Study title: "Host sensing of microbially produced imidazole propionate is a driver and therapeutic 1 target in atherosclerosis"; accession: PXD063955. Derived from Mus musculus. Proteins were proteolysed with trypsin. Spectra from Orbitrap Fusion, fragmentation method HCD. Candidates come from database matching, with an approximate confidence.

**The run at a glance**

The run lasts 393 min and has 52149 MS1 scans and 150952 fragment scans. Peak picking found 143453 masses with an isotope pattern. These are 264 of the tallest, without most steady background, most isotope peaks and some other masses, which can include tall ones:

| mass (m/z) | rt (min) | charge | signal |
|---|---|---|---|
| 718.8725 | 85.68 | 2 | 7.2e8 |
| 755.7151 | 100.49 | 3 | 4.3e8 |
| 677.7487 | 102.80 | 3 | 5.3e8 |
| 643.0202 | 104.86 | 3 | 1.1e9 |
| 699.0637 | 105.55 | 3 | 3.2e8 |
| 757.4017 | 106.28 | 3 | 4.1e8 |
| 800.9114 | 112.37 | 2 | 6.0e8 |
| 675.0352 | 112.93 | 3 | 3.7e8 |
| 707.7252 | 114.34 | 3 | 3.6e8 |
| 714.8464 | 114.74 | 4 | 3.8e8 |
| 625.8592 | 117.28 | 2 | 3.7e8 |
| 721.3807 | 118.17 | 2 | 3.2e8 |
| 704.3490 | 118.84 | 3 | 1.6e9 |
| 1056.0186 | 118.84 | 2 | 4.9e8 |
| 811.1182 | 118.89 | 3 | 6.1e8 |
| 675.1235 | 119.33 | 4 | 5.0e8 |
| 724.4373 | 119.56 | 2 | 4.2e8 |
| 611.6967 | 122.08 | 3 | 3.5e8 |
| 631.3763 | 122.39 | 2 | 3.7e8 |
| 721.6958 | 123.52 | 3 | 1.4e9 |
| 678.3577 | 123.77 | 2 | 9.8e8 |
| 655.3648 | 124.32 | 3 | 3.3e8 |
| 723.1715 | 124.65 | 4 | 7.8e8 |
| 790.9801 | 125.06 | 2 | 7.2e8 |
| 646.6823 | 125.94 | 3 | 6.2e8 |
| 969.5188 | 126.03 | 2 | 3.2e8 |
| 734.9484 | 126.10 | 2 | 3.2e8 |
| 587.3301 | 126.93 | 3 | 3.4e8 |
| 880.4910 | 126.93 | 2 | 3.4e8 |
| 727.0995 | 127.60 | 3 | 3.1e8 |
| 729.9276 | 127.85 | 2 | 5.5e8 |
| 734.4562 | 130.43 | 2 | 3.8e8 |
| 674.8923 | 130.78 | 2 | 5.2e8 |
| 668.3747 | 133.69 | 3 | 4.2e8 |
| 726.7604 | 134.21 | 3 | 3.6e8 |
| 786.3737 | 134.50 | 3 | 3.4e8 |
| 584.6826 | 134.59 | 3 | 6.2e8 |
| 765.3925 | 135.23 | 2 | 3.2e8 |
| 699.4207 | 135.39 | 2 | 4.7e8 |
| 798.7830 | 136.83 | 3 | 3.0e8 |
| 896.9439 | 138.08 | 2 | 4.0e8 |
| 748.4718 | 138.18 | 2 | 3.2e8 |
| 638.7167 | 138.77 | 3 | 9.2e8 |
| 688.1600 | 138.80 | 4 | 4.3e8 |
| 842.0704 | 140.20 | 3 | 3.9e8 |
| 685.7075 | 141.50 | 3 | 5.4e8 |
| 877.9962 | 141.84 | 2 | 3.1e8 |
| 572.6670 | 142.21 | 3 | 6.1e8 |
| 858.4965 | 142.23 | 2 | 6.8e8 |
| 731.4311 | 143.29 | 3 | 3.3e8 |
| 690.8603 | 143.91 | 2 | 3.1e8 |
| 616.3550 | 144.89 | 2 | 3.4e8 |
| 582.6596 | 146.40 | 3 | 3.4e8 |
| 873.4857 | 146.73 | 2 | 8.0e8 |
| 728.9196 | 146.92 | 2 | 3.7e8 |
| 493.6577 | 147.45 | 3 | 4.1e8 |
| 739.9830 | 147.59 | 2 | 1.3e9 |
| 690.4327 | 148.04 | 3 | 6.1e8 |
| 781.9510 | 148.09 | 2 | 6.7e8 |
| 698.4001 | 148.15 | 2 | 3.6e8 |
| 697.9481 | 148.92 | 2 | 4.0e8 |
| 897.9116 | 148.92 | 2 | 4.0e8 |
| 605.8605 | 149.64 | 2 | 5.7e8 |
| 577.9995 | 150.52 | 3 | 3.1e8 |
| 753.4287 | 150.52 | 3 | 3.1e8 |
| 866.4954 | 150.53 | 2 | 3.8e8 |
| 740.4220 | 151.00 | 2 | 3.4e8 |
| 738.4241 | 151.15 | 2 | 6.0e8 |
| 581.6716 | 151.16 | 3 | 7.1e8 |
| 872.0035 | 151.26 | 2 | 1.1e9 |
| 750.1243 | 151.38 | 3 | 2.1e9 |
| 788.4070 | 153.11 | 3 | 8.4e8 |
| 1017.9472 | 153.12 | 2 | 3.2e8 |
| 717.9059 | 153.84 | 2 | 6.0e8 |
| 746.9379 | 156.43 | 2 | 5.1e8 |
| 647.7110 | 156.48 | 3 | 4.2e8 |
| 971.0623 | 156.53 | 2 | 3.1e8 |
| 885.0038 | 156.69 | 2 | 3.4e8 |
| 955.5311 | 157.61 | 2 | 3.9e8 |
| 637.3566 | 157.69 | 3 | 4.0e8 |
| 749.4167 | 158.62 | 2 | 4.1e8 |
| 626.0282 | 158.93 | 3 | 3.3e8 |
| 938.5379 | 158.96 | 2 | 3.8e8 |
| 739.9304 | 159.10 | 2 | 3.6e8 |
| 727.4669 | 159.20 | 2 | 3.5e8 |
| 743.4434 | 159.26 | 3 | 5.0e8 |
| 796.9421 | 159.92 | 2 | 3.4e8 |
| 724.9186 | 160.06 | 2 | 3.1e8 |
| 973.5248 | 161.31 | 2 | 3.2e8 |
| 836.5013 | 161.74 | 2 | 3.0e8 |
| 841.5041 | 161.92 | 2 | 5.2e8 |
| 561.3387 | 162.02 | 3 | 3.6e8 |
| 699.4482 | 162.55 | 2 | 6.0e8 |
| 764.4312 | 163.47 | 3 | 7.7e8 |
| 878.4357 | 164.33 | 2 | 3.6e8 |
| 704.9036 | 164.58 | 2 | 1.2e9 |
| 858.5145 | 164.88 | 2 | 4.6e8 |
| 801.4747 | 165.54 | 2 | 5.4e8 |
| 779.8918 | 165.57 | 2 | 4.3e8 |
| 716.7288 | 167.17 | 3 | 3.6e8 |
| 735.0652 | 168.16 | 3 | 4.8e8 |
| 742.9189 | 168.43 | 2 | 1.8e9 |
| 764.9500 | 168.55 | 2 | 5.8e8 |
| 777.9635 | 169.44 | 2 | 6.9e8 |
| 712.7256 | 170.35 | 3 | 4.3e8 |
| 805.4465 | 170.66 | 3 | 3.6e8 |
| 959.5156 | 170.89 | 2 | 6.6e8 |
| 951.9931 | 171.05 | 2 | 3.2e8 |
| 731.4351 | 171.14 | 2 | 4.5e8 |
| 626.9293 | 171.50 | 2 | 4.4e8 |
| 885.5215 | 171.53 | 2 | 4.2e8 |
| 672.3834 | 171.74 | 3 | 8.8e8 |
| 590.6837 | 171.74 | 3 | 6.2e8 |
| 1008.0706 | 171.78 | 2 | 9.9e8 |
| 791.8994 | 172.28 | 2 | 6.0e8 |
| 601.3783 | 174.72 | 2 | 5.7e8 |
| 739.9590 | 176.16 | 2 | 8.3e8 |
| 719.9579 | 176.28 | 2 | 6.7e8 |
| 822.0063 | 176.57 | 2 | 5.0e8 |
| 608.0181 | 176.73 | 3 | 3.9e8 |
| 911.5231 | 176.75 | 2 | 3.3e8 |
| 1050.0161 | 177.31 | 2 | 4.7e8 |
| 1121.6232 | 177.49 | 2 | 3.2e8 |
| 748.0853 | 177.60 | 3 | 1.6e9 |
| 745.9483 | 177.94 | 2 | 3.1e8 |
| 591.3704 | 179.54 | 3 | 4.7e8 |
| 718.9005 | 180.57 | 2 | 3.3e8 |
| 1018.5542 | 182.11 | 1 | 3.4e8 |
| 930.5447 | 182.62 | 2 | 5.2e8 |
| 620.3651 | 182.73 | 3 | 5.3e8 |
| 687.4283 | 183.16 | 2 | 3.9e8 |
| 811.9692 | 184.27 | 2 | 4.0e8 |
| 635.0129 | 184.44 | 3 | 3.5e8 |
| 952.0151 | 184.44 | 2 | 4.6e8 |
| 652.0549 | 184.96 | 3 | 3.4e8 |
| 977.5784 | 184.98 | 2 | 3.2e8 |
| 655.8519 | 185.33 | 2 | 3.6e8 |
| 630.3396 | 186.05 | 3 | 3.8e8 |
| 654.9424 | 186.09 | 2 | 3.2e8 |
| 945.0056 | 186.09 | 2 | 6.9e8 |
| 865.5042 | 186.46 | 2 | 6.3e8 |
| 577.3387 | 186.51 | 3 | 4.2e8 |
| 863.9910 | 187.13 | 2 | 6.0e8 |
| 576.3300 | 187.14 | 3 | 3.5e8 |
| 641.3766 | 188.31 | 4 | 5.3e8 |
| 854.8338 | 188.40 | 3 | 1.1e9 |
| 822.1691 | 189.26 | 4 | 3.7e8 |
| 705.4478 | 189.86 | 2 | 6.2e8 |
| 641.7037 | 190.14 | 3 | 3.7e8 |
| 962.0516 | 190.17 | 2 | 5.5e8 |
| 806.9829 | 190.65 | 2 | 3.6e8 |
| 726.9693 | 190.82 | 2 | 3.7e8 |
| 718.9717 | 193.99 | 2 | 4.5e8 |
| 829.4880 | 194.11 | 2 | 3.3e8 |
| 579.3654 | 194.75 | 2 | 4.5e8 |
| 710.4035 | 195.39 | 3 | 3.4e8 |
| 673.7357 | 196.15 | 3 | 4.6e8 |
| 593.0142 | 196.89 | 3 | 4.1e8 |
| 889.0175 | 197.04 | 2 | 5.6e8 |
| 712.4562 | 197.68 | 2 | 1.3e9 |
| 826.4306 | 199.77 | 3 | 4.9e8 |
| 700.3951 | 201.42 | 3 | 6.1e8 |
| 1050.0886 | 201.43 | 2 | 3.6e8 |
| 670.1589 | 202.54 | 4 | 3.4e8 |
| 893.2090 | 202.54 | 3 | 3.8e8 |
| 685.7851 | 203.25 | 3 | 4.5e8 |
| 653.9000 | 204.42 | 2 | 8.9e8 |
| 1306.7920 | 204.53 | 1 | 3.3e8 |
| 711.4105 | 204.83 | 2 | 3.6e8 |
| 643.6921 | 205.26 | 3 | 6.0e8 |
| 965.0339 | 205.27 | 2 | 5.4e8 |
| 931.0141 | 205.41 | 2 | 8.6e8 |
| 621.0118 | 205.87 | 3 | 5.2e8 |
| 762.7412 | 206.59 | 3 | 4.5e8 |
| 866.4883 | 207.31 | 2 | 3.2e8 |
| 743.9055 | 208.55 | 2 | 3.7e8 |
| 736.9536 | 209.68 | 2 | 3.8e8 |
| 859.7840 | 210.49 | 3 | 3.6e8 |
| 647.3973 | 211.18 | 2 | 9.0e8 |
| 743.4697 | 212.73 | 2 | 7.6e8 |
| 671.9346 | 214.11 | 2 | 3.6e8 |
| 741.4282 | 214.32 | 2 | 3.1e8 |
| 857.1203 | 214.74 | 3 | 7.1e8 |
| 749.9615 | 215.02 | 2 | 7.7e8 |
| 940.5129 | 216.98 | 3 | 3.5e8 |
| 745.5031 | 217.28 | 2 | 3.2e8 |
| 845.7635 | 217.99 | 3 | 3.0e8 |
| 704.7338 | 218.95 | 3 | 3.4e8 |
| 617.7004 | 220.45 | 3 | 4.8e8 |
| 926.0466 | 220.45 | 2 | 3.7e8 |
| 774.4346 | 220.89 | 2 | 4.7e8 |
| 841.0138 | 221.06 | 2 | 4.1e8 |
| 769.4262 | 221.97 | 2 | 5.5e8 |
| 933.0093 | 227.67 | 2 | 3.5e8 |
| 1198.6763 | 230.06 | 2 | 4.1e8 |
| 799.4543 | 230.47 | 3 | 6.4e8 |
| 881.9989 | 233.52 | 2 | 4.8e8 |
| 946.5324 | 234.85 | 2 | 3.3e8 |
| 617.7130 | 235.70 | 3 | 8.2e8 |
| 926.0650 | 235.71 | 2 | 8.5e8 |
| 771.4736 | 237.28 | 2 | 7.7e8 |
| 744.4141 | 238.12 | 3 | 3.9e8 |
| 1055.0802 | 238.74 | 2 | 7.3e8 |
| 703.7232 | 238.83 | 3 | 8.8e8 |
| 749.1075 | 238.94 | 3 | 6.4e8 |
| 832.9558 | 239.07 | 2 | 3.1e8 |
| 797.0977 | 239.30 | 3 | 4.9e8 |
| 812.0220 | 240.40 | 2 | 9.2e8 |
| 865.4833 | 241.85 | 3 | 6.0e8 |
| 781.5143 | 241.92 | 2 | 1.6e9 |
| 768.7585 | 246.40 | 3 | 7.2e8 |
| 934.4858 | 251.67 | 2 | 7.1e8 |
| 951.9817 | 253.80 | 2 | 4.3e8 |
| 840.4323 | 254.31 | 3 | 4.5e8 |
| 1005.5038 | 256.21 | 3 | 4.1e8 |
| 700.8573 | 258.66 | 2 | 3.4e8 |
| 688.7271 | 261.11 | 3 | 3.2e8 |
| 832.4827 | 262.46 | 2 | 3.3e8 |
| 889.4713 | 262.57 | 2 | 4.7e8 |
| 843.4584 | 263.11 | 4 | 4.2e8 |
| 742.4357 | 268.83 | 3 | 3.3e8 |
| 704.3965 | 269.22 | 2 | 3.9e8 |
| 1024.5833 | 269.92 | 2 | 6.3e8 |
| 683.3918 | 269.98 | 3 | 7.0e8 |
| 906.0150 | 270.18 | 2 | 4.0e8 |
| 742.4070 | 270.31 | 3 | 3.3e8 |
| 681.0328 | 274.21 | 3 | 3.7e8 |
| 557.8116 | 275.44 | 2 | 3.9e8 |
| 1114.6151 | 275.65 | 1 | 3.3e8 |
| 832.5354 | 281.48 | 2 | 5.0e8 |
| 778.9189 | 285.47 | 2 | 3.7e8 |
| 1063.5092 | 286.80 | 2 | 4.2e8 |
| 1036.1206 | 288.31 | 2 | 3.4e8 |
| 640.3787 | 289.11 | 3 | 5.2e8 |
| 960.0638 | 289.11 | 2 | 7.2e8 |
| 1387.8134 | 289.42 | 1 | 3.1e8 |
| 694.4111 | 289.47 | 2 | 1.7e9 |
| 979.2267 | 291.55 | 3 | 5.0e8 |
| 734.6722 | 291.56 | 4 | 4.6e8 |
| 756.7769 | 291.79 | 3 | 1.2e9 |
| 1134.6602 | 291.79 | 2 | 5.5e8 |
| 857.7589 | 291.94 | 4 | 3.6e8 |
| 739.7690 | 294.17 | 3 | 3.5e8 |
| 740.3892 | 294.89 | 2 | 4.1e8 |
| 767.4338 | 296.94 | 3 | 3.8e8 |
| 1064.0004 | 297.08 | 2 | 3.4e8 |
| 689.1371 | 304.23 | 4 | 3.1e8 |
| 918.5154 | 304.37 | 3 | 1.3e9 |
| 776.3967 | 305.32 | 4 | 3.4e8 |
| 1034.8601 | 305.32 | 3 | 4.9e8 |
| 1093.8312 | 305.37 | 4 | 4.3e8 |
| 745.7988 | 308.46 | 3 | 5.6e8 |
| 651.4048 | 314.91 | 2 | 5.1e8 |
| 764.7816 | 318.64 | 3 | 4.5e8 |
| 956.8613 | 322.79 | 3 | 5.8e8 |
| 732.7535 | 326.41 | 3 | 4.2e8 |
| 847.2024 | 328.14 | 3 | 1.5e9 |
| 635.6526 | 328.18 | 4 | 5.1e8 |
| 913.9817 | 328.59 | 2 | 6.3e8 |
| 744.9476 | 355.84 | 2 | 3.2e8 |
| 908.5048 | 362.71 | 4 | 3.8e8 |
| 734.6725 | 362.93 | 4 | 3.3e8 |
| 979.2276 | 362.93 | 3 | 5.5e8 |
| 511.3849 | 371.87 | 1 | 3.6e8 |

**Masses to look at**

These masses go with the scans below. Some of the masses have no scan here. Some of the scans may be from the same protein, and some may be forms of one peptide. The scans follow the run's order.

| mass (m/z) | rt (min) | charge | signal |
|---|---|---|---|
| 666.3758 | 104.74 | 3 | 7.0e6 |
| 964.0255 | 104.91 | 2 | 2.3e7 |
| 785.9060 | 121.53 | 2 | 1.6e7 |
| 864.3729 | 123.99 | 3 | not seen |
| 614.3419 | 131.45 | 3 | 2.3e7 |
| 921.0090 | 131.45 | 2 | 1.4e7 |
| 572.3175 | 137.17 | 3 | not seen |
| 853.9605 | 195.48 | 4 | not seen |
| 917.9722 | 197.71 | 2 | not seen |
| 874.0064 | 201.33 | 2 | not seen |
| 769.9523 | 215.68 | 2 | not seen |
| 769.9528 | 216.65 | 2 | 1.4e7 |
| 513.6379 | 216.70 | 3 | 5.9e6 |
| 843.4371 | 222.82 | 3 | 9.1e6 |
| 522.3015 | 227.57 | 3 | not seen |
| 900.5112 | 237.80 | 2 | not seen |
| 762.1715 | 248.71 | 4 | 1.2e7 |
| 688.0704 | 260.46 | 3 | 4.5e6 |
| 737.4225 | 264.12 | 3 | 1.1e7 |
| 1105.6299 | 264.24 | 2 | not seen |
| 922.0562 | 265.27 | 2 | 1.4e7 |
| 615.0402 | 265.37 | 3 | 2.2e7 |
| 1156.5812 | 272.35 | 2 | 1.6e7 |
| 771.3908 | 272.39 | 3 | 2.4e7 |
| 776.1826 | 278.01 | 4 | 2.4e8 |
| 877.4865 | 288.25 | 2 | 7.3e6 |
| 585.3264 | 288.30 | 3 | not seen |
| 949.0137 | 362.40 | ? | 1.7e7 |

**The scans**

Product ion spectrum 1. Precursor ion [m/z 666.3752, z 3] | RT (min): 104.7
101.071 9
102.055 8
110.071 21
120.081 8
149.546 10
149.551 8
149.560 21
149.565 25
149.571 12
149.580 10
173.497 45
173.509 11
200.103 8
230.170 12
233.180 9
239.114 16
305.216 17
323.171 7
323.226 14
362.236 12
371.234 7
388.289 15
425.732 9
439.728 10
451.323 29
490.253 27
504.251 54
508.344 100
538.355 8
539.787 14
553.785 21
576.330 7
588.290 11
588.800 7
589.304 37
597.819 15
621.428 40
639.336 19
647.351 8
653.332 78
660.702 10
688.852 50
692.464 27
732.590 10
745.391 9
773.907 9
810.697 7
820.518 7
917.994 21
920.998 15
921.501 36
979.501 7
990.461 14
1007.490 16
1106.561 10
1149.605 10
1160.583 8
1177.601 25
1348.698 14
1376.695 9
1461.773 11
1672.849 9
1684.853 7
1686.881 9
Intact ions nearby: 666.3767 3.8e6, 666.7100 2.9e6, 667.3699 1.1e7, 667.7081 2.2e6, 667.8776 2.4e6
What each peak is: y1 (451.323) | y2 (508.344) | y3 (621.428) | y4 (692.464) | y5 (820.518) | b4^2 (439.728) | b5 (1007.490) | b5^2 (504.251) | b6 (1106.561) | b6^2 (553.785) | b7 (1177.601) | b7^2 (589.304) | b8^2 (653.332) | b9 (1376.695) | b9^2 (688.852) | b10^2 (745.391) | b11^2 (773.907) | b5-NH3 (990.461) | b7-NH3 (1160.583) | a5 (979.501) | a7 (1149.605) | a9 (1348.698) | p-NH3^3 (660.702) | int(AQ) (200.103) | immonium Q (101.071) | immonium E (102.055) | cleaved tag (305.216)
Peptide candidates:
* (tmtpro)-RQC(cam)EEVAQALGK(tmtpro) - 99%
Protein: Galactokinase (Galk1, Q9R0N0)

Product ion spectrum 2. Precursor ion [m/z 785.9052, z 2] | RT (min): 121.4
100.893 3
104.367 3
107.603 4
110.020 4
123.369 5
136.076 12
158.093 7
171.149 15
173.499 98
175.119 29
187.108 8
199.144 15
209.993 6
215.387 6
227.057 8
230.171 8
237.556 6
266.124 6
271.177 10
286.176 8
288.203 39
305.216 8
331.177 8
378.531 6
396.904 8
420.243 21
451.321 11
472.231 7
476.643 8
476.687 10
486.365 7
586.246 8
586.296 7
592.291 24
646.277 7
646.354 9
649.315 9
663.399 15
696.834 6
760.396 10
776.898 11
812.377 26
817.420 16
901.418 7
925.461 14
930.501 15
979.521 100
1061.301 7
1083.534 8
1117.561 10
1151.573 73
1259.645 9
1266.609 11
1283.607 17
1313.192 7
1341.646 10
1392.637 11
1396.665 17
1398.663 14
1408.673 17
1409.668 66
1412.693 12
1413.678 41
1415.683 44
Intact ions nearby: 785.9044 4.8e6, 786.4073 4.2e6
What each peak is: y1 (175.119) | y2 (288.203) | y6 (646.354) | y9 (979.521) | y11 (1151.573) | b1 (420.243) | b3 (592.291) | b4 (649.315) | b5 (812.377) | b6 (925.461) | b8 (1083.534) | b10 (1283.607) | y1-NH3 (158.093) | y2-NH3 (271.177) | p-H2O^2 (776.898) | immonium Y (136.076) | cleaved tag (305.216)
Peptide candidates:
* (tmtpro)-DGN(deam)GYISAAELR - 98%
Protein: Calmodulin-1 (Calm1, P0DP26)

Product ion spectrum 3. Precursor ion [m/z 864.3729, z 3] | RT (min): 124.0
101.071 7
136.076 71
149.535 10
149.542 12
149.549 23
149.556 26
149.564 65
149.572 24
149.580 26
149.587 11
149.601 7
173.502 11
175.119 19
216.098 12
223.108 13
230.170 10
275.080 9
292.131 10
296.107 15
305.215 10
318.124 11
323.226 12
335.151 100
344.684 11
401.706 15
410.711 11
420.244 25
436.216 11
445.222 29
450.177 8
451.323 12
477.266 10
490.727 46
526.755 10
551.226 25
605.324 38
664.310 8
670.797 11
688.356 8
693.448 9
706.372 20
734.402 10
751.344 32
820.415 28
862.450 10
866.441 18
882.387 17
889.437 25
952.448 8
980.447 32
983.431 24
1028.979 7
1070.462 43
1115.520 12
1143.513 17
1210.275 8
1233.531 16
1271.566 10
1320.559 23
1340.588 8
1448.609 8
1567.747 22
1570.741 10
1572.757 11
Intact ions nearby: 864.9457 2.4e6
What each peak is: y1 (175.119) | y2 (335.151) | y3 (450.177) | y4 (551.226) | y5 (664.310) | y6 (751.344) | y7 (882.387) | y8 (983.431) | y9 (1070.462) | y10 (1233.531) | y11 (1320.559) | y12 (1448.609) | b1 (420.244) | b2 (477.266) | b3 (605.324) | b4 (706.372) | b5 (820.415) | b6 (980.447) | b7 (1143.513) | b8 (1271.566) | y2-NH3 (318.124) | b4-H2O (688.356) | b9-H2O (1340.588) | a6 (952.448) | a7 (1115.520) | int(TN) (216.098) | int(NC(cam)) (275.080) | int(YQ) (292.131) | immonium Q (101.071) | immonium Y (136.076) | cleaved tag (305.215)
Peptide candidates:
* (tmtpro)-N(deam)GQTNC(cam)YQSYSTMSITDC(cam)R - 99%
Protein: Ribonuclease pancreatic (RNASE1, P61823, Bos taurus), a common contaminant

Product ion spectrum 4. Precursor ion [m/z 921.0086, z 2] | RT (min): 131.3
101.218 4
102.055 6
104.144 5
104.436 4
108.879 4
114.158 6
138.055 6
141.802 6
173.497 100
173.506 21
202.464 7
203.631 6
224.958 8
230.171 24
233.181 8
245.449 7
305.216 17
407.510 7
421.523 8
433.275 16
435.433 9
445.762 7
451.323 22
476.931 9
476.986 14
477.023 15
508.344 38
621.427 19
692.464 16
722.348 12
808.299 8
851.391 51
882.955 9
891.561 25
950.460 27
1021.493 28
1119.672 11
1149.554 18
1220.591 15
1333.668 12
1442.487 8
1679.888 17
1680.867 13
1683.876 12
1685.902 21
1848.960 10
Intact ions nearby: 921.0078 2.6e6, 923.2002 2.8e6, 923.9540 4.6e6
Against scan 1, this peptide measures about 156.10 Da lighter. The peaks in common include scan 1's y1, y2, y3 and y4. Shifted by that mass: scan 1's b5 to 851.391 (b4 here), b6 to 950.460 (b5 here), b7 to 1021.493 (b6 here), b9 to 1220.591 (b8 here).
What each peak is: y1 (451.323) | y2 (508.344) | y3 (621.427) | y4 (692.464) | y6 (891.561) | y8 (1119.672) | b1 (433.275) | b3 (722.348) | b4 (851.391) | b5 (950.460) | b6 (1021.493) | b7 (1149.554) | b8 (1220.591) | b9 (1333.668) | immonium E (102.055) | cleaved tag (305.216)
Peptide candidates:
* (tmtpro)-QC(cam)EEVAQALGK(tmtpro) - 99%
Protein: Galactokinase (Galk1, Q9R0N0)

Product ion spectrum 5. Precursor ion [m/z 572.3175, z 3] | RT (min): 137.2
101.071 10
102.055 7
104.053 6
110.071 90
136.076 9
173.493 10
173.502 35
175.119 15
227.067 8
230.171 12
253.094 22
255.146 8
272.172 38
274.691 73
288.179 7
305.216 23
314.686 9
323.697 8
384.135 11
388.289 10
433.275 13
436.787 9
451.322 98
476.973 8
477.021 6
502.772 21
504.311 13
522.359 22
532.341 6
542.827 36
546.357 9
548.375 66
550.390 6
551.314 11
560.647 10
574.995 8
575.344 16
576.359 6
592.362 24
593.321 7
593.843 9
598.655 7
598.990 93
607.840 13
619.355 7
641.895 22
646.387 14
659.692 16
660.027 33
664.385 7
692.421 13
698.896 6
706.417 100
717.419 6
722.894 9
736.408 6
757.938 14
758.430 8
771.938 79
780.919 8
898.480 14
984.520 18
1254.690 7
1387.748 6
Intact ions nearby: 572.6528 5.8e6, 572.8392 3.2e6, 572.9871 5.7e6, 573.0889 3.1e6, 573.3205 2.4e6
What each peak is: none made
Peptide candidates: none found

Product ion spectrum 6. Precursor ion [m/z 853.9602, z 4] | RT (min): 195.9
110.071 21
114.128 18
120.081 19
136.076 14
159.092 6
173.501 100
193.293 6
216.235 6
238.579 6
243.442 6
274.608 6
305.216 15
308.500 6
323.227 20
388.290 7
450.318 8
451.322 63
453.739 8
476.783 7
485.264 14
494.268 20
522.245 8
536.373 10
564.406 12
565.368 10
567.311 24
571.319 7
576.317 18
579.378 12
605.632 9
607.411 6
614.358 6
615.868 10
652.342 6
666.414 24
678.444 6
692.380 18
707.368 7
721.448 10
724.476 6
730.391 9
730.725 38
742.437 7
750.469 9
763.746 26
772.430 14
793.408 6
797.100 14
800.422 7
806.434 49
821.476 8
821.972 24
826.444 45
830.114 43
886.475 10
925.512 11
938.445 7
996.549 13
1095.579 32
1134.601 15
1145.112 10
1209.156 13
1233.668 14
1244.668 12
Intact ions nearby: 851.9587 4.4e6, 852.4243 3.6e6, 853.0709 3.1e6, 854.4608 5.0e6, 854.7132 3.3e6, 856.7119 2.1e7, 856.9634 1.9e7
What each peak is: y1 (451.322) | y2 (579.378) | y3 (666.414) | y4 (826.444) | y5 (925.512) | y6 (996.549) | b13^3 (692.380) | b14^2 (1095.579) | b14^3 (730.725) | b15^2 (1145.112) | b15^3 (763.746) | b16^2 (1209.156) | b16^3 (806.434) | b17^2 (1244.668) | b17^3 (830.114) | immonium H (110.071) | immonium F (120.081) | cleaved tag (305.216)
Peptide candidates:
* (tmtpro)-C(cam)K(tmtpro)PVN(-nh3)TFVHESLADVQAVC(cam)SQK(tmtpro) - 30%
* anything else - 70%
Protein: Ribonuclease pancreatic (RNASE1, P61823, Bos taurus), a common contaminant, if the peptide is right

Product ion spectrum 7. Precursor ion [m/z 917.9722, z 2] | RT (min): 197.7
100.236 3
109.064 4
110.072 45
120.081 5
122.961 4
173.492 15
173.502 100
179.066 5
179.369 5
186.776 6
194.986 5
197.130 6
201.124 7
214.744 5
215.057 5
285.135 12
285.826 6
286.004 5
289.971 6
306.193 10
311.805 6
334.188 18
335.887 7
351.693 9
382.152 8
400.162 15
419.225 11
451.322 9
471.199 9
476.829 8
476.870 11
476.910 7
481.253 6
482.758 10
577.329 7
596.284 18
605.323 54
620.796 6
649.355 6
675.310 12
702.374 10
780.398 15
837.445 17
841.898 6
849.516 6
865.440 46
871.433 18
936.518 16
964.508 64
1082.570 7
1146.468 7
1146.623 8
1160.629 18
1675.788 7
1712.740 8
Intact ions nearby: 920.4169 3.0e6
What each peak is: y6 (675.310) | y8 (871.433) | b3 (605.323) | b4 (702.374) | b5 (865.440) | b6 (964.508) | b8 (1160.629) | b9^2 (649.355) | b11^2 (780.398) | a3 (577.329) | a5 (837.445) | a6 (936.518) | int(PVH) (334.188) | int(HFD) (400.162) | int(HFDA) (471.199) | int(PVHFD) (596.284) | immonium H (110.072) | immonium F (120.081)
Peptide candidates:
* (tmtpro)-EGNPYVPVHFDASV - 99%
Protein: Ribonuclease pancreatic (RNASE1, P61823, Bos taurus), a common contaminant

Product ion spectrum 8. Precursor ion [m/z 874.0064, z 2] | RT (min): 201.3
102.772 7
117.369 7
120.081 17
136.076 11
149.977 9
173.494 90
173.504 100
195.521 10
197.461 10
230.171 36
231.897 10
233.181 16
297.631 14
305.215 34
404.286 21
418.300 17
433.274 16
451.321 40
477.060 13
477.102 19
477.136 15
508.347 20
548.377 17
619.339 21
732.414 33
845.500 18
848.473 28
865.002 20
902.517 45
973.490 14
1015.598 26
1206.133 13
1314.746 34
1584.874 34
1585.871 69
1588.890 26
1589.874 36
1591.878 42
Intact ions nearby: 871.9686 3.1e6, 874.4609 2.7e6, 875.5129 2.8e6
What each peak is: y1 (451.321) | y2 (508.347) | y5 (902.517) | y9 (1314.746) | b1 (433.274) | b5 (845.500) | p-H2O^2 (865.002) | cleaved tag (305.215)
Peptide candidates:
* (tmtpro)-QLVEAHEQGK(tmtpro) - 90%
Protein: Elongator complex protein 3 (Elp3, Q9CZX0)

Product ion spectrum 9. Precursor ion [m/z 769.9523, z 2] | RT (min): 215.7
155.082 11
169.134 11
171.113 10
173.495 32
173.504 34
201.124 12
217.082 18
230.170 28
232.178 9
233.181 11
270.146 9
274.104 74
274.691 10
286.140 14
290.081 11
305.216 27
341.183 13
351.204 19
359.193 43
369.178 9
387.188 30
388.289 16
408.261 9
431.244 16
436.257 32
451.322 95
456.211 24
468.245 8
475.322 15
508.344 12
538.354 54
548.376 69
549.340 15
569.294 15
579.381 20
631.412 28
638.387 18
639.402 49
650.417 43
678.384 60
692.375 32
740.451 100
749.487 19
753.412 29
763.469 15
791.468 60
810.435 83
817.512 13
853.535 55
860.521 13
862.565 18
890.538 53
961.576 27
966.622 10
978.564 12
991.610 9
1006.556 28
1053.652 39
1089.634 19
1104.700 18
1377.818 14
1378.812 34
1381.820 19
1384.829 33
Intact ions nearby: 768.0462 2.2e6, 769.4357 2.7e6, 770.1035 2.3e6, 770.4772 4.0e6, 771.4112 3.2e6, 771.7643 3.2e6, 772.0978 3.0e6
What each peak is: y1 (451.322) | y2 (538.354) | y3 (639.402) | y4 (740.451) | y5 (853.535) | y6 (966.622) | y7 (1053.652) | b2 (217.082) | b3 (274.104) | b4 (387.188) | b4-H2O (369.178) | b5-H2O (468.245) | a4 (359.193) | int(DGL) (286.140) | cleaved tag (305.216)
Peptide candidates:
* TDGLVSLLTTSK(tmtpro) - 99%
Protein: Galactokinase (Galk1, Q9R0N0)

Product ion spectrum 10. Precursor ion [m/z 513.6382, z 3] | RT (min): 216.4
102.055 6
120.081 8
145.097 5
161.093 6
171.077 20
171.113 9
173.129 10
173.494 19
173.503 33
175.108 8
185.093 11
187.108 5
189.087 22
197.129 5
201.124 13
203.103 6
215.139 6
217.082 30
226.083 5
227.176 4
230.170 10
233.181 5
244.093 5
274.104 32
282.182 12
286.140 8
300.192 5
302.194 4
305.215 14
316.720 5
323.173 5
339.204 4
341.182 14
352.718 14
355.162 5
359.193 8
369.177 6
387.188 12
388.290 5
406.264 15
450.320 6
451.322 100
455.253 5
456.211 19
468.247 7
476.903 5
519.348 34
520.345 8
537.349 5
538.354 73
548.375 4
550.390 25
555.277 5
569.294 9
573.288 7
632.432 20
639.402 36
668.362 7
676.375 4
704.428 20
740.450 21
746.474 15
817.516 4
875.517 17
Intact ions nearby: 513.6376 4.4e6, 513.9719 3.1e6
Same neutral mass as scan 9, in a different charge state. Recurring here: that scan's b2, b3, b4, y1, y2, y3 and y4.
What each peak is: y1 (451.322) | y2 (538.354) | y3 (639.402) | y4 (740.450) | b2 (217.082) | b3 (274.104) | b4 (387.188) | b6 (573.288) | y2-H2O (520.345) | b4-H2O (369.177) | b5-H2O (468.247) | b6-H2O (555.277) | b7-H2O (668.362) | a2 (189.087) | a4 (359.193) | int(GL) (171.113) | int(SL-CO) (173.129) | int(TT-CO) (175.108) | int(TT-H2O) (185.093) | int(VS) (187.108) | int(LT-H2O) (197.129) | int(SL) (201.124) | int(TT) (203.103) | int(LT) (215.139) | int(LL) (227.176) | int(LVS-H2O) (282.182) | int(DGL) (286.140) | int(LVS) (300.192) | cleaved tag (305.215)
Peptide candidates:
* TDGLVSLLTTSK(tmtpro) - 99%
Protein: Galactokinase (Galk1, Q9R0N0)

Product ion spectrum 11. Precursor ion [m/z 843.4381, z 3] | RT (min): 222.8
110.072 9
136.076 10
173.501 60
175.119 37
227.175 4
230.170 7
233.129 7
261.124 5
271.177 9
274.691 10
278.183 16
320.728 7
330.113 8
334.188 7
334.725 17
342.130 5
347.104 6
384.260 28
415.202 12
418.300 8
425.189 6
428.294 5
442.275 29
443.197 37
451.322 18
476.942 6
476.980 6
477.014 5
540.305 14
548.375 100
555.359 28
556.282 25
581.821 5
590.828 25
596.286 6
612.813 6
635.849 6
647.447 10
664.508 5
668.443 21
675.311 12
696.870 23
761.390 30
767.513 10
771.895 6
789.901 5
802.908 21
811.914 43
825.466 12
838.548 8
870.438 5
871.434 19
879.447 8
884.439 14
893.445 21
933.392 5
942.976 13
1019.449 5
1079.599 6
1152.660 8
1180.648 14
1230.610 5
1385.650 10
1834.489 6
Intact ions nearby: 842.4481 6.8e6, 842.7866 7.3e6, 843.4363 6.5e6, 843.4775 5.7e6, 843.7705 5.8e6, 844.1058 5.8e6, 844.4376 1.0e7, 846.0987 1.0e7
What each peak is: y6 (675.311) | y8 (871.434) | y11 (1230.610) | b1 (442.275) | b2 (555.359) | b2^2 (278.183) | b3 (668.443) | b3^2 (334.725) | b4 (767.513) | b4^2 (384.260) | b5 (838.548) | int(PVH) (334.188) | int(C(cam)EG) (347.104) | int(PVHFD) (596.286) | immonium H (110.072) | immonium Y (136.076)
Peptide candidates:
* (tmtpro)-HIIVAC(cam)EGNPYVPVHFDASV - 90%
Protein: Ribonuclease pancreatic (RNASE1, P61823, Bos taurus), a common contaminant

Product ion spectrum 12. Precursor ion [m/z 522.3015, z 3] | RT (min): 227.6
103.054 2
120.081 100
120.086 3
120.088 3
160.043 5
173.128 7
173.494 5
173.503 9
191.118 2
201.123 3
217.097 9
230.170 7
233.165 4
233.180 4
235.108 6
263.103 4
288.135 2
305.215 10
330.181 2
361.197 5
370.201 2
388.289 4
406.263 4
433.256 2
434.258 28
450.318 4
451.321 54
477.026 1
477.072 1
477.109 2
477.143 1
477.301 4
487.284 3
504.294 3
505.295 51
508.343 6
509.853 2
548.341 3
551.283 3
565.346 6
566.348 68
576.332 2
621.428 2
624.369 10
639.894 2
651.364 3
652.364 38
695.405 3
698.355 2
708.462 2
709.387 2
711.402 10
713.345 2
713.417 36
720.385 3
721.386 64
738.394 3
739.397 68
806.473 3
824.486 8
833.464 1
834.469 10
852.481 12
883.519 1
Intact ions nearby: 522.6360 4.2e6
What each peak is: y1 (451.321) | y2 (566.348) | y3 (713.417) | b1 (434.258) | b2 (505.295) | b3 (652.364) | b4 (739.397) | b5 (852.481) | y2-H2O (548.341) | y3-H2O (695.405) | b2-H2O (487.284) | b4-H2O (721.386) | b5-H2O (834.469) | a1 (406.263) | a2 (477.301) | a3 (624.369) | a4 (711.402) | a5 (824.486) | int(SL-CO) (173.128) | int(SL) (201.123) | int(FS-H2O) (217.097) | int(FS) (235.108) | int(FD) (263.103) | immonium F (120.081) | cleaved tag (305.215)
Peptide candidates:
* (tmtpro)-EAFSLFDK(tmtpro) - 99%
Protein: Calmodulin-1 (Calm1, P0DP26) (or a close relative)

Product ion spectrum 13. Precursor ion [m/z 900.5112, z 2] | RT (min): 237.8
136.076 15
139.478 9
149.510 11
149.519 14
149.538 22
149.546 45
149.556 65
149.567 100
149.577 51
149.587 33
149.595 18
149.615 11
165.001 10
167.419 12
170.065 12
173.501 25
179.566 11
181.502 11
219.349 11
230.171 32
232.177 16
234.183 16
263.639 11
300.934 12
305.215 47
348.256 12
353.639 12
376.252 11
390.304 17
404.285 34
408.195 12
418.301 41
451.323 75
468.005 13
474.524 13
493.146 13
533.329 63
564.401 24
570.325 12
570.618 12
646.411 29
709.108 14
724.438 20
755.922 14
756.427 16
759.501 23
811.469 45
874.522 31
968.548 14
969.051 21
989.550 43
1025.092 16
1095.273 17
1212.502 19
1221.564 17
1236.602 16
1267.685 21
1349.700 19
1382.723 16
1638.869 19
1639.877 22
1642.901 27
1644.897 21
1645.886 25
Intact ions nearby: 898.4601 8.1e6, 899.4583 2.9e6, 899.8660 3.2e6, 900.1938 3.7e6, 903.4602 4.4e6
What each peak is: y1 (451.323) | y2 (564.401) | y3 (724.438) | y4 (811.469) | y8 (1267.685) | y9 (1382.723) | b1 (418.301) | b2 (533.329) | b3 (646.411) | b4 (759.501) | b5 (874.522) | b6 (989.550) | b8 (1236.602) | b9 (1349.700) | a1 (390.304) | cleaved tag (305.215)
Peptide candidates:
* (tmtpro)-IDLLDDSC(cam)IK(tmtpro) - 99%
Protein: Ras-related protein Rab-23 (Rab23, P35288)

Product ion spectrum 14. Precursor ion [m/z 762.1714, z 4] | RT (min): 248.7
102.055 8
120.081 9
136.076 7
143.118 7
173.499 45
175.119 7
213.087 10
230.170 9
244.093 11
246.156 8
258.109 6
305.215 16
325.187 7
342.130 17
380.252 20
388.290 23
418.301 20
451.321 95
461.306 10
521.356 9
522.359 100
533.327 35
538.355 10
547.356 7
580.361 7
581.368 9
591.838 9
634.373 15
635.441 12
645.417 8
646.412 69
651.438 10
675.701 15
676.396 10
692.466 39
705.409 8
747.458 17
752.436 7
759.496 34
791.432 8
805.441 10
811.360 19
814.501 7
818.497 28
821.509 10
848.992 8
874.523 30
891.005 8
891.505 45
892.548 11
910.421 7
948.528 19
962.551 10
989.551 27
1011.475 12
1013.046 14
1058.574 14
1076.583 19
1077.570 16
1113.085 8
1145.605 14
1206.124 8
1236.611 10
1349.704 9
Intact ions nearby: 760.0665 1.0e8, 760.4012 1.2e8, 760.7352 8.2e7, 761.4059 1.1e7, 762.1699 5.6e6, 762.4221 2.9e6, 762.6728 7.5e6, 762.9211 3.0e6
Relative to scan 13, the neutral mass is about 1245.65 Da heavier. The peaks in common include scan 13's b2, b3, b4, b5, b6, b8, b9 and y1.
What each peak is: y1 (451.321) | y2 (522.359) | y3 (635.441) | y4 (692.466) | y5 (821.509) | y6 (892.548) | y10^2 (848.992) | b1 (418.301) | b2 (533.327) | b3 (646.412) | b4 (759.496) | b5 (874.523) | b6 (989.551) | b7 (1076.583) | b8 (1236.611) | b9 (1349.704) | b10^2 (891.505) | b11^2 (948.528) | b12^2 (1013.046) | b13^2 (1077.570) | b14^2 (1113.085) | b16^2 (1206.124) | b7-H2O (1058.574) | int(NE) (244.093) | int(AEG) (258.109) | int(K(tmtpro)N) (547.356) | int(K(tmtpro)NE) (676.396) | int(K(tmtpro)NEE) (805.441) | immonium E (102.055) | cleaved tag (305.215)
Peptide candidates:
* (tmtpro)-IDLLDDSC(cam)IK(tmtpro)NEEAEGLAK(tmtpro) - 99%
Protein: Ras-related protein Rab-23 (Rab23, P35288)

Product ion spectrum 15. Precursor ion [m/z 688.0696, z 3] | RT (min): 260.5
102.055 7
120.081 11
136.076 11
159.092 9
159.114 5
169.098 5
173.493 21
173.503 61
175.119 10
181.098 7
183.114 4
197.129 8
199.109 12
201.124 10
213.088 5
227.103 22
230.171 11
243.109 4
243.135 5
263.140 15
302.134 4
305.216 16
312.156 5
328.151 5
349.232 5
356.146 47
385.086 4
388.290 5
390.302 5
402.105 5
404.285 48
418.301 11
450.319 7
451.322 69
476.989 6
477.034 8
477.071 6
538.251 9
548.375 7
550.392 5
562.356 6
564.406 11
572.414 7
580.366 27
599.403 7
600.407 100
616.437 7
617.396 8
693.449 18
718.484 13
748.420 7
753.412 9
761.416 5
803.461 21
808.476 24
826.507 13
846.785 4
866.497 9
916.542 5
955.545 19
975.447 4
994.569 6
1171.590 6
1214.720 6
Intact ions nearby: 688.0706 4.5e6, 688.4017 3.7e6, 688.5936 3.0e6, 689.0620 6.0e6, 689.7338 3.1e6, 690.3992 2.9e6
What each peak is: y1 (451.322) | y2 (580.366) | y3 (693.449) | y4 (808.476) | y6 (994.569) | b1 (404.285) | b3 (600.407) | b5 (826.507) | b6 (955.545) | y2-H2O (562.356) | a3 (572.414) | int(SVD) (302.134) | int(PEE) (356.146) | immonium E (102.055) | cleaved tag (305.216)
Peptide candidates:
* (tmtpro)-VPVPEEISVDLEK(tmtpro) - 99%
Protein: Rho guanine nucleotide exchange factor 12 (Arhgef12, Q8R4H2)

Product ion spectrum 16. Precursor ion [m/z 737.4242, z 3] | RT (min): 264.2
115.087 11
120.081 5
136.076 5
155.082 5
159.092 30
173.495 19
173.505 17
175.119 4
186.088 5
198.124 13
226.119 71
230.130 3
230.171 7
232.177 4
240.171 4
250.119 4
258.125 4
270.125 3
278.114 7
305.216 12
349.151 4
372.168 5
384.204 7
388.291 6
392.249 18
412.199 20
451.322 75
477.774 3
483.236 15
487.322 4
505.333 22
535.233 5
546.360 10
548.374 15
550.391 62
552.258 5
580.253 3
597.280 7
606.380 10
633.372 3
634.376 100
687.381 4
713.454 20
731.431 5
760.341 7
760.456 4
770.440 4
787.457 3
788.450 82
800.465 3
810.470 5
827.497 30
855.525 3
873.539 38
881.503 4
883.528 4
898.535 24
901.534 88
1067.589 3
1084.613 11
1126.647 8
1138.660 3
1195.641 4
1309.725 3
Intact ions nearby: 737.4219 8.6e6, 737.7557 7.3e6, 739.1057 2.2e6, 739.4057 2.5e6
What each peak is: y1 (451.322) | y2 (550.391) | y3 (713.454) | y4 (827.497) | y5 (898.535) | y6 (1084.613) | y8 (1309.725) | b1 (392.249) | b2 (505.333) | b3 (634.376) | b4 (731.431) | b5 (788.450) | b6 (901.534) | b8 (1126.647) | y4-NH3 (810.470) | y5-NH3 (881.503) | y6-NH3 (1067.589) | y7-NH3 (1195.641) | b2-H2O (487.322) | b5-H2O (770.440) | b6-H2O (883.528) | a3 (606.380) | a5 (760.456) | a6 (873.539) | int(PG) (155.082) | int(AN) (186.088) | int(PQ-CO) (198.124) | int(PQ) (226.119) | int(WA-CO) (230.130) | int(NY-CO) (250.119) | int(WA) (258.125) | int(NY) (278.114) | int(ANY) (349.151) | int(WAN) (372.168) | int(PQW) (412.199) | int(PQWA) (483.236) | int(WANY) (535.233) | int(PQWAN) (597.280) | int(PQWANY) (760.341) | immonium Y (136.076) | immonium W (159.092) | cleaved tag (305.216)
Peptide candidates:
* (tmtpro)-SLEPGIPQWANYVK(tmtpro) - 99%
Protein: Galactokinase (Galk1, Q9R0N0)

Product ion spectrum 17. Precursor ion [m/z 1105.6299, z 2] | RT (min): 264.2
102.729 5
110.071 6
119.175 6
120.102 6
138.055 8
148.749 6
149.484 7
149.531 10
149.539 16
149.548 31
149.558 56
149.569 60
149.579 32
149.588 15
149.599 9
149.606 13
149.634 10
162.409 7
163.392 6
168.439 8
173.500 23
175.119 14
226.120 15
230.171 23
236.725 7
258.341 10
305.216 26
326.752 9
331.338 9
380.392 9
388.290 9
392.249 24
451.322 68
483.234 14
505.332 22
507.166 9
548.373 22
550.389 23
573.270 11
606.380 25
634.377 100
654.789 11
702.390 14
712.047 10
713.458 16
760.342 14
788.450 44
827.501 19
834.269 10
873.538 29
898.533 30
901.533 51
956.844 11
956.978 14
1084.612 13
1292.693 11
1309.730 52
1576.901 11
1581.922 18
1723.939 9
The same neutral mass as scan 16, in a different charge state and at about the same time. The peaks in common include scan 16's b6, y1, y2, y3, y4, y5, y6 and y8.
What each peak is: y1 (451.322) | y2 (550.389) | y3 (713.458) | y4 (827.501) | y5 (898.533) | y6 (1084.612) | y8 (1309.730) | y11 (1576.901) | b1 (392.249) | b2 (505.332) | b3 (634.377) | b5 (788.450) | b6 (901.533) | y8-NH3 (1292.693) | a3 (606.380) | a6 (873.538) | int(PQ) (226.120) | int(PQWA) (483.234) | int(PQWANY) (760.342) | cleaved tag (305.216)
Peptide candidates:
* (tmtpro)-SLEPGIPQWANYVK(tmtpro) - 99%
Protein: Galactokinase (Galk1, Q9R0N0)

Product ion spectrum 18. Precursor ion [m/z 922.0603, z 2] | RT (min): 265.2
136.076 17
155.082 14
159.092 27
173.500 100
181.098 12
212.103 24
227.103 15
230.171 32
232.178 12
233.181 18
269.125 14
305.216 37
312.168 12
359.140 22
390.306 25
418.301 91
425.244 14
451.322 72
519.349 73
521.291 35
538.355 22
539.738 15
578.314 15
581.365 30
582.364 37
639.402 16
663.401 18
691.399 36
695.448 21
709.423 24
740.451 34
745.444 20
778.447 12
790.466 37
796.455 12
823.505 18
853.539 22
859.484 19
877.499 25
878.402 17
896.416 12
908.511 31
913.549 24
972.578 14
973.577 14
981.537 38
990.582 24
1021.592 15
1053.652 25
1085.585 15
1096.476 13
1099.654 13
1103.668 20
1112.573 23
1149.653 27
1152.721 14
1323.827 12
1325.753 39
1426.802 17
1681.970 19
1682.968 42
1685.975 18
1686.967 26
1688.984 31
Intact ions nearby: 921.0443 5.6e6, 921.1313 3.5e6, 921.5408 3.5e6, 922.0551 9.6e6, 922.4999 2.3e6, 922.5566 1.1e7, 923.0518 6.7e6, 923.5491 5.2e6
Compared with scan 10, this peptide measures about 304.21 Da heavier. Recurring here: that scan's y1, y2, y3 and y4. Moved by the same mass: scan 10's b2 to 521.291, b3 to 578.314, b4 to 691.399, b6 to 877.499.
What each peak is: y1 (451.322) | y2 (538.355) | y3 (639.402) | y4 (740.451) | y5 (853.539) | y7 (1053.652) | y8 (1152.721) | b2 (521.291) | b3 (578.314) | b4 (691.399) | b5 (790.466) | b6 (877.499) | b7 (990.582) | b8 (1103.668) | b6-H2O (859.484) | b7-H2O (972.578) | a4 (663.401) | p-NH3^2 (913.549) | cleaved tag (305.216) | b7-H2O iso1 (973.577)
Peptide candidates:
* (tmtpro)-TDGLVSLLTTSK(tmtpro) - 99%
Protein: Galactokinase (Galk1, Q9R0N0)
Further peaks fit a co-eluting peptide: (tmtpro)-LTPEYLQLMK(tmtpro) [z=2] - b2 (519.349) | y2 (582.364) | y3 (695.448) | b4 (745.444) | y4 (823.505) | b5 (908.511) | b6 (1021.592) | y6 (1099.654) | b7 (1149.653) | y8 (1325.753) | y9 (1426.802)

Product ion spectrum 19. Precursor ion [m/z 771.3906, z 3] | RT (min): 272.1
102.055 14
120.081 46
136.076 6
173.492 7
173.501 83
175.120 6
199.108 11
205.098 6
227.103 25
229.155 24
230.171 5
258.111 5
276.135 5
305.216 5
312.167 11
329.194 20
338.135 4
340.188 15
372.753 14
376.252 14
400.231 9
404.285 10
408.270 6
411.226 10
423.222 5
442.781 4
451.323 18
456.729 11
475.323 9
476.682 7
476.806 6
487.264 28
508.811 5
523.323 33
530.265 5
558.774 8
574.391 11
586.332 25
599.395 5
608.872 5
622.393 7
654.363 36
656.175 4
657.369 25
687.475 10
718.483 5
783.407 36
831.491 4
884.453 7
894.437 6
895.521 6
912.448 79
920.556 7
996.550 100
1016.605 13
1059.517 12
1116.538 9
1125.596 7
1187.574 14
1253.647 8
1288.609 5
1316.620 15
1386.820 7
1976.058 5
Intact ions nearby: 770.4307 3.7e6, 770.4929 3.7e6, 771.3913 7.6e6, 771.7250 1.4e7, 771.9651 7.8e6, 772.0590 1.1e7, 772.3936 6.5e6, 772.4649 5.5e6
What each peak is: y1 (175.120) | y3 (329.194) | y4 (400.231) | y5 (487.264) | y6 (586.332) | y7 (657.369) | y10 (996.550) | y11 (1125.596) | y13 (1253.647) | b1 (376.252) | b2 (523.323) | b3 (654.363) | b4 (783.407) | b5 (912.448) | b6 (1059.517) | b7 (1116.538) | b8 (1187.574) | b9 (1316.620) | y3-NH3 (312.167) | b5-H2O (894.437) | a5 (884.453) | int(EP-CO) (199.108) | int(FG) (205.098) | int(EP) (227.103) | int(GAE) (258.111) | int(FGA) (276.135) | int(PEL) (340.188) | int(PELA) (411.226) | immonium E (102.055) | immonium F (120.081) | cleaved tag (305.216)
Peptide candidates:
* (tmtpro)-AFMEEFGAEPELAVSAPGR - 99%
Protein: Galactokinase (Galk1, Q9R0N0)

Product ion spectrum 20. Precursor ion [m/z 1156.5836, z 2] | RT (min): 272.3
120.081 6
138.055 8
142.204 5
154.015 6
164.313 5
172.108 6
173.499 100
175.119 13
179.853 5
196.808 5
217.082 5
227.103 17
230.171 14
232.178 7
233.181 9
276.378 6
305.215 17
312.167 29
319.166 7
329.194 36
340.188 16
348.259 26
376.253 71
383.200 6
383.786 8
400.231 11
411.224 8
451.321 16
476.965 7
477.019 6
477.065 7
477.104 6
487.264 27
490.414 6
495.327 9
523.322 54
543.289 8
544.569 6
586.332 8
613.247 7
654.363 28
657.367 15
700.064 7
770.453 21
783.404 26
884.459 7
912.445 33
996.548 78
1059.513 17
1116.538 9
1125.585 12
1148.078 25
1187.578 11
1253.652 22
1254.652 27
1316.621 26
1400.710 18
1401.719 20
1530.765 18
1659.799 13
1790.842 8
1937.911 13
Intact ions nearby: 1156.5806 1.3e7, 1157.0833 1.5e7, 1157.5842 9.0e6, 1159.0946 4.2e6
The same neutral mass as scan 19, in a different charge state and at about the same time. Recurring here: scan 19's y3, y4, y5, y6, y7, y10, y11 and y13.
What each peak is: y1 (175.119) | y3 (329.194) | y4 (400.231) | y5 (487.264) | y6 (586.332) | y7 (657.367) | y8 (770.453) | y10 (996.548) | y11 (1125.585) | y13 (1253.652) | y14 (1400.710) | b1 (376.253) | b2 (523.322) | b3 (654.363) | b4 (783.404) | b5 (912.445) | b6 (1059.513) | b7 (1116.538) | b8 (1187.578) | b9 (1316.621) | y3-NH3 (312.167) | y4-NH3 (383.200) | a1 (348.259) | a2 (495.327) | p-NH3^2 (1148.078) | int(EP) (227.103) | int(PEL) (340.188) | int(PELA) (411.224) | immonium F (120.081) | cleaved tag (305.215) | y13 iso1 (1254.652) | y14 iso1 (1401.719)
Peptide candidates:
* (tmtpro)-AFMEEFGAEPELAVSAPGR - 99%
Protein: Galactokinase (Galk1, Q9R0N0)

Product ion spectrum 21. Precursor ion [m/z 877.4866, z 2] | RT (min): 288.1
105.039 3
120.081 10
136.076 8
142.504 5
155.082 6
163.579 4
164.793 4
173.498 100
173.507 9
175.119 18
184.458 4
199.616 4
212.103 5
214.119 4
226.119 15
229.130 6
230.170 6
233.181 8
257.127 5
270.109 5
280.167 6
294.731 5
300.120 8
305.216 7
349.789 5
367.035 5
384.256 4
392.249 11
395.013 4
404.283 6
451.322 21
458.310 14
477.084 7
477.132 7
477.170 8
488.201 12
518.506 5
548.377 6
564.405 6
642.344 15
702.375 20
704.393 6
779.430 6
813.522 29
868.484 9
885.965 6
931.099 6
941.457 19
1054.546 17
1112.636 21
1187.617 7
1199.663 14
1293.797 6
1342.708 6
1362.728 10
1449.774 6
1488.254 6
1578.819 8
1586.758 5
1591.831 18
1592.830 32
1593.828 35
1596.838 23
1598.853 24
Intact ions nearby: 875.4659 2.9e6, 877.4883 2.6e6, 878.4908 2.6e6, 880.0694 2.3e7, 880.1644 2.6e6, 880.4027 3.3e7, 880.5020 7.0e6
What each peak is: y1 (175.119) | y4 (458.310) | y7 (813.522) | y10 (1112.636) | y11 (1199.663) | y12 (1362.728) | b1 (392.249) | b3 (642.344) | b6 (941.457) | b7 (1054.546) | y2-NH3 (229.130) | p-H2O^2 (868.484) | int(PSD) (300.120) | immonium Y (136.076) | cleaved tag (305.216)
Peptide candidates:
* (tmtpro)-SYSPSDLIELVAR - 99%
Protein: Elongator complex protein 3 (Elp3, Q9CZX0)

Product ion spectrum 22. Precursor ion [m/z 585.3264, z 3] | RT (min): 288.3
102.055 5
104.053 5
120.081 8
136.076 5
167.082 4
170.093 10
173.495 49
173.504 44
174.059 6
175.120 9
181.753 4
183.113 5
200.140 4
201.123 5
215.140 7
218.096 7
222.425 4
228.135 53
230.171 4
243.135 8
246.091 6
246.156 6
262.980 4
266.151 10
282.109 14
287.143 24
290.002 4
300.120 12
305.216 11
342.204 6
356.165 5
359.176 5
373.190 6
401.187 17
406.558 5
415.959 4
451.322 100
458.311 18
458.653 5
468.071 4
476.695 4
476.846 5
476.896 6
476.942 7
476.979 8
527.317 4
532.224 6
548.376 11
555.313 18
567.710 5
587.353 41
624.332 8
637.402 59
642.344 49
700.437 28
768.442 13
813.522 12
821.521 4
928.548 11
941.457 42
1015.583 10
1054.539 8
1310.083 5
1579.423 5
The same neutral mass as scan 21, at another charge and at about the same time. Recurring here: scan 21's b3, b6, b7, y1, y4 and y7.
What each peak is: y1 (175.120) | y2 (246.156) | y4 (458.311) | y5 (587.353) | y6 (700.437) | y7 (813.522) | y8 (928.548) | y9 (1015.583) | b2 (555.313) | b3 (642.344) | b6 (941.457) | b7 (1054.539) | b3-H2O (624.332) | a2 (527.317) | int(PSD-H2O) (282.109) | int(PSD) (300.120) | int(DLI) (342.204) | immonium E (102.055) | immonium Y (136.076) | cleaved tag (305.216)
Peptide candidates:
* (tmtpro)-SYSPSDLIELVAR - 99%
Protein: Elongator complex protein 3 (Elp3, Q9CZX0)

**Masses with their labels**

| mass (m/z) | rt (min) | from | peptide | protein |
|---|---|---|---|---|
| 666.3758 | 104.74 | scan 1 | (tmtpro)-RQC(cam)EEVAQALGK(tmtpro) | Galk1 |
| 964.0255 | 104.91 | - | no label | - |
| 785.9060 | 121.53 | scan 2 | (tmtpro)-DGN(deam)GYISAAELR | Calm1 |
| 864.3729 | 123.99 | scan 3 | (tmtpro)-N(deam)GQTNC(cam)YQSYSTMSITDC(cam)R | RNASE1 of Bos taurus, a contaminant |
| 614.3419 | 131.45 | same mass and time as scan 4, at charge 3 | (tmtpro)-QC(cam)EEVAQALGK(tmtpro) | Galk1 |
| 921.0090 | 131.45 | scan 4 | (tmtpro)-QC(cam)EEVAQALGK(tmtpro) | Galk1 |
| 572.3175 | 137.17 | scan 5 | no label | - |
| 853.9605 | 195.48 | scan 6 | (tmtpro)-C(cam)K(tmtpro)PVN(-nh3)TFVHESLADVQAVC(cam)SQK(tmtpro) (only a guess) | RNASE1 of Bos taurus, a contaminant, if the peptide is right |
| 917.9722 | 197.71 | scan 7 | (tmtpro)-EGNPYVPVHFDASV | RNASE1 of Bos taurus, a contaminant |
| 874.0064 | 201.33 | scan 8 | (tmtpro)-QLVEAHEQGK(tmtpro) | Elp3 |
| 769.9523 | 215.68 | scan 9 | TDGLVSLLTTSK(tmtpro) | Galk1 |
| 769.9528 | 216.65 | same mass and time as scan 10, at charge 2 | TDGLVSLLTTSK(tmtpro) | Galk1 |
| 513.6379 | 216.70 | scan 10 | TDGLVSLLTTSK(tmtpro) | Galk1 |
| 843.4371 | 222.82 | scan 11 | (tmtpro)-HIIVAC(cam)EGNPYVPVHFDASV | RNASE1 of Bos taurus, a contaminant |
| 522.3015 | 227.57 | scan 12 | (tmtpro)-EAFSLFDK(tmtpro) | Calm1 (or a close relative) |
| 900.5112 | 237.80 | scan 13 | (tmtpro)-IDLLDDSC(cam)IK(tmtpro) | Rab23 |
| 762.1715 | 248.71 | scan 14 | (tmtpro)-IDLLDDSC(cam)IK(tmtpro)NEEAEGLAK(tmtpro) | Rab23 |
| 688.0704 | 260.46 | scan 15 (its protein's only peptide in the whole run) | (tmtpro)-VPVPEEISVDLEK(tmtpro) | Arhgef12 (rests on one peptide) |
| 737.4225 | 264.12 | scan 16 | (tmtpro)-SLEPGIPQWANYVK(tmtpro) | Galk1 |
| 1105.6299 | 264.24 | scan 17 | (tmtpro)-SLEPGIPQWANYVK(tmtpro) | Galk1 |
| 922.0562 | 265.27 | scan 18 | (tmtpro)-TDGLVSLLTTSK(tmtpro) | Galk1 |
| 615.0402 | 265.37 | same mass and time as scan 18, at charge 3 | (tmtpro)-TDGLVSLLTTSK(tmtpro) | Galk1 |
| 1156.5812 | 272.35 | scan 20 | (tmtpro)-AFMEEFGAEPELAVSAPGR | Galk1 |
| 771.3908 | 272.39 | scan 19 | (tmtpro)-AFMEEFGAEPELAVSAPGR | Galk1 |
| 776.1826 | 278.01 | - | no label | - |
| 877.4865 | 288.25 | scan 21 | (tmtpro)-SYSPSDLIELVAR | Elp3 |
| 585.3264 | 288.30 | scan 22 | (tmtpro)-SYSPSDLIELVAR | Elp3 |
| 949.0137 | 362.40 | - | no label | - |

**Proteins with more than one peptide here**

- Scans 1, 4, 9, 10, 16, 17, 18, 19 and 20: 5 peptides of Galactokinase (Galk1, Q9R0N0). These scans cover residues 19-37, 69-80, 98-111 and 241-252 of its 392 residues.
- Scans 2 and 12: 2 peptides of Calmodulin-1 (Calm1, P0DP26). These scans cover residues 15-22 and 96-107 of its 149 residues. 1 of the peptides could also come from a close relative.
- Scans 3, 7 and 11: 3 peptides of Ribonuclease pancreatic (RNASE1, P61823, Bos taurus), a common contaminant. These scans cover residues 93-111 and 131-150 of its 150 residues. Scan 6 may belong here too.
- Scans 8, 21 and 22: 2 peptides of Elongator complex protein 3 (Elp3, Q9CZX0). These scans cover residues 25-34 and 339-351 of its 547 residues.
- Scans 13 and 14: 2 peptides of Ras-related protein Rab-23 (Rab23, P35288). These scans cover residues 123-141 of its 237 residues.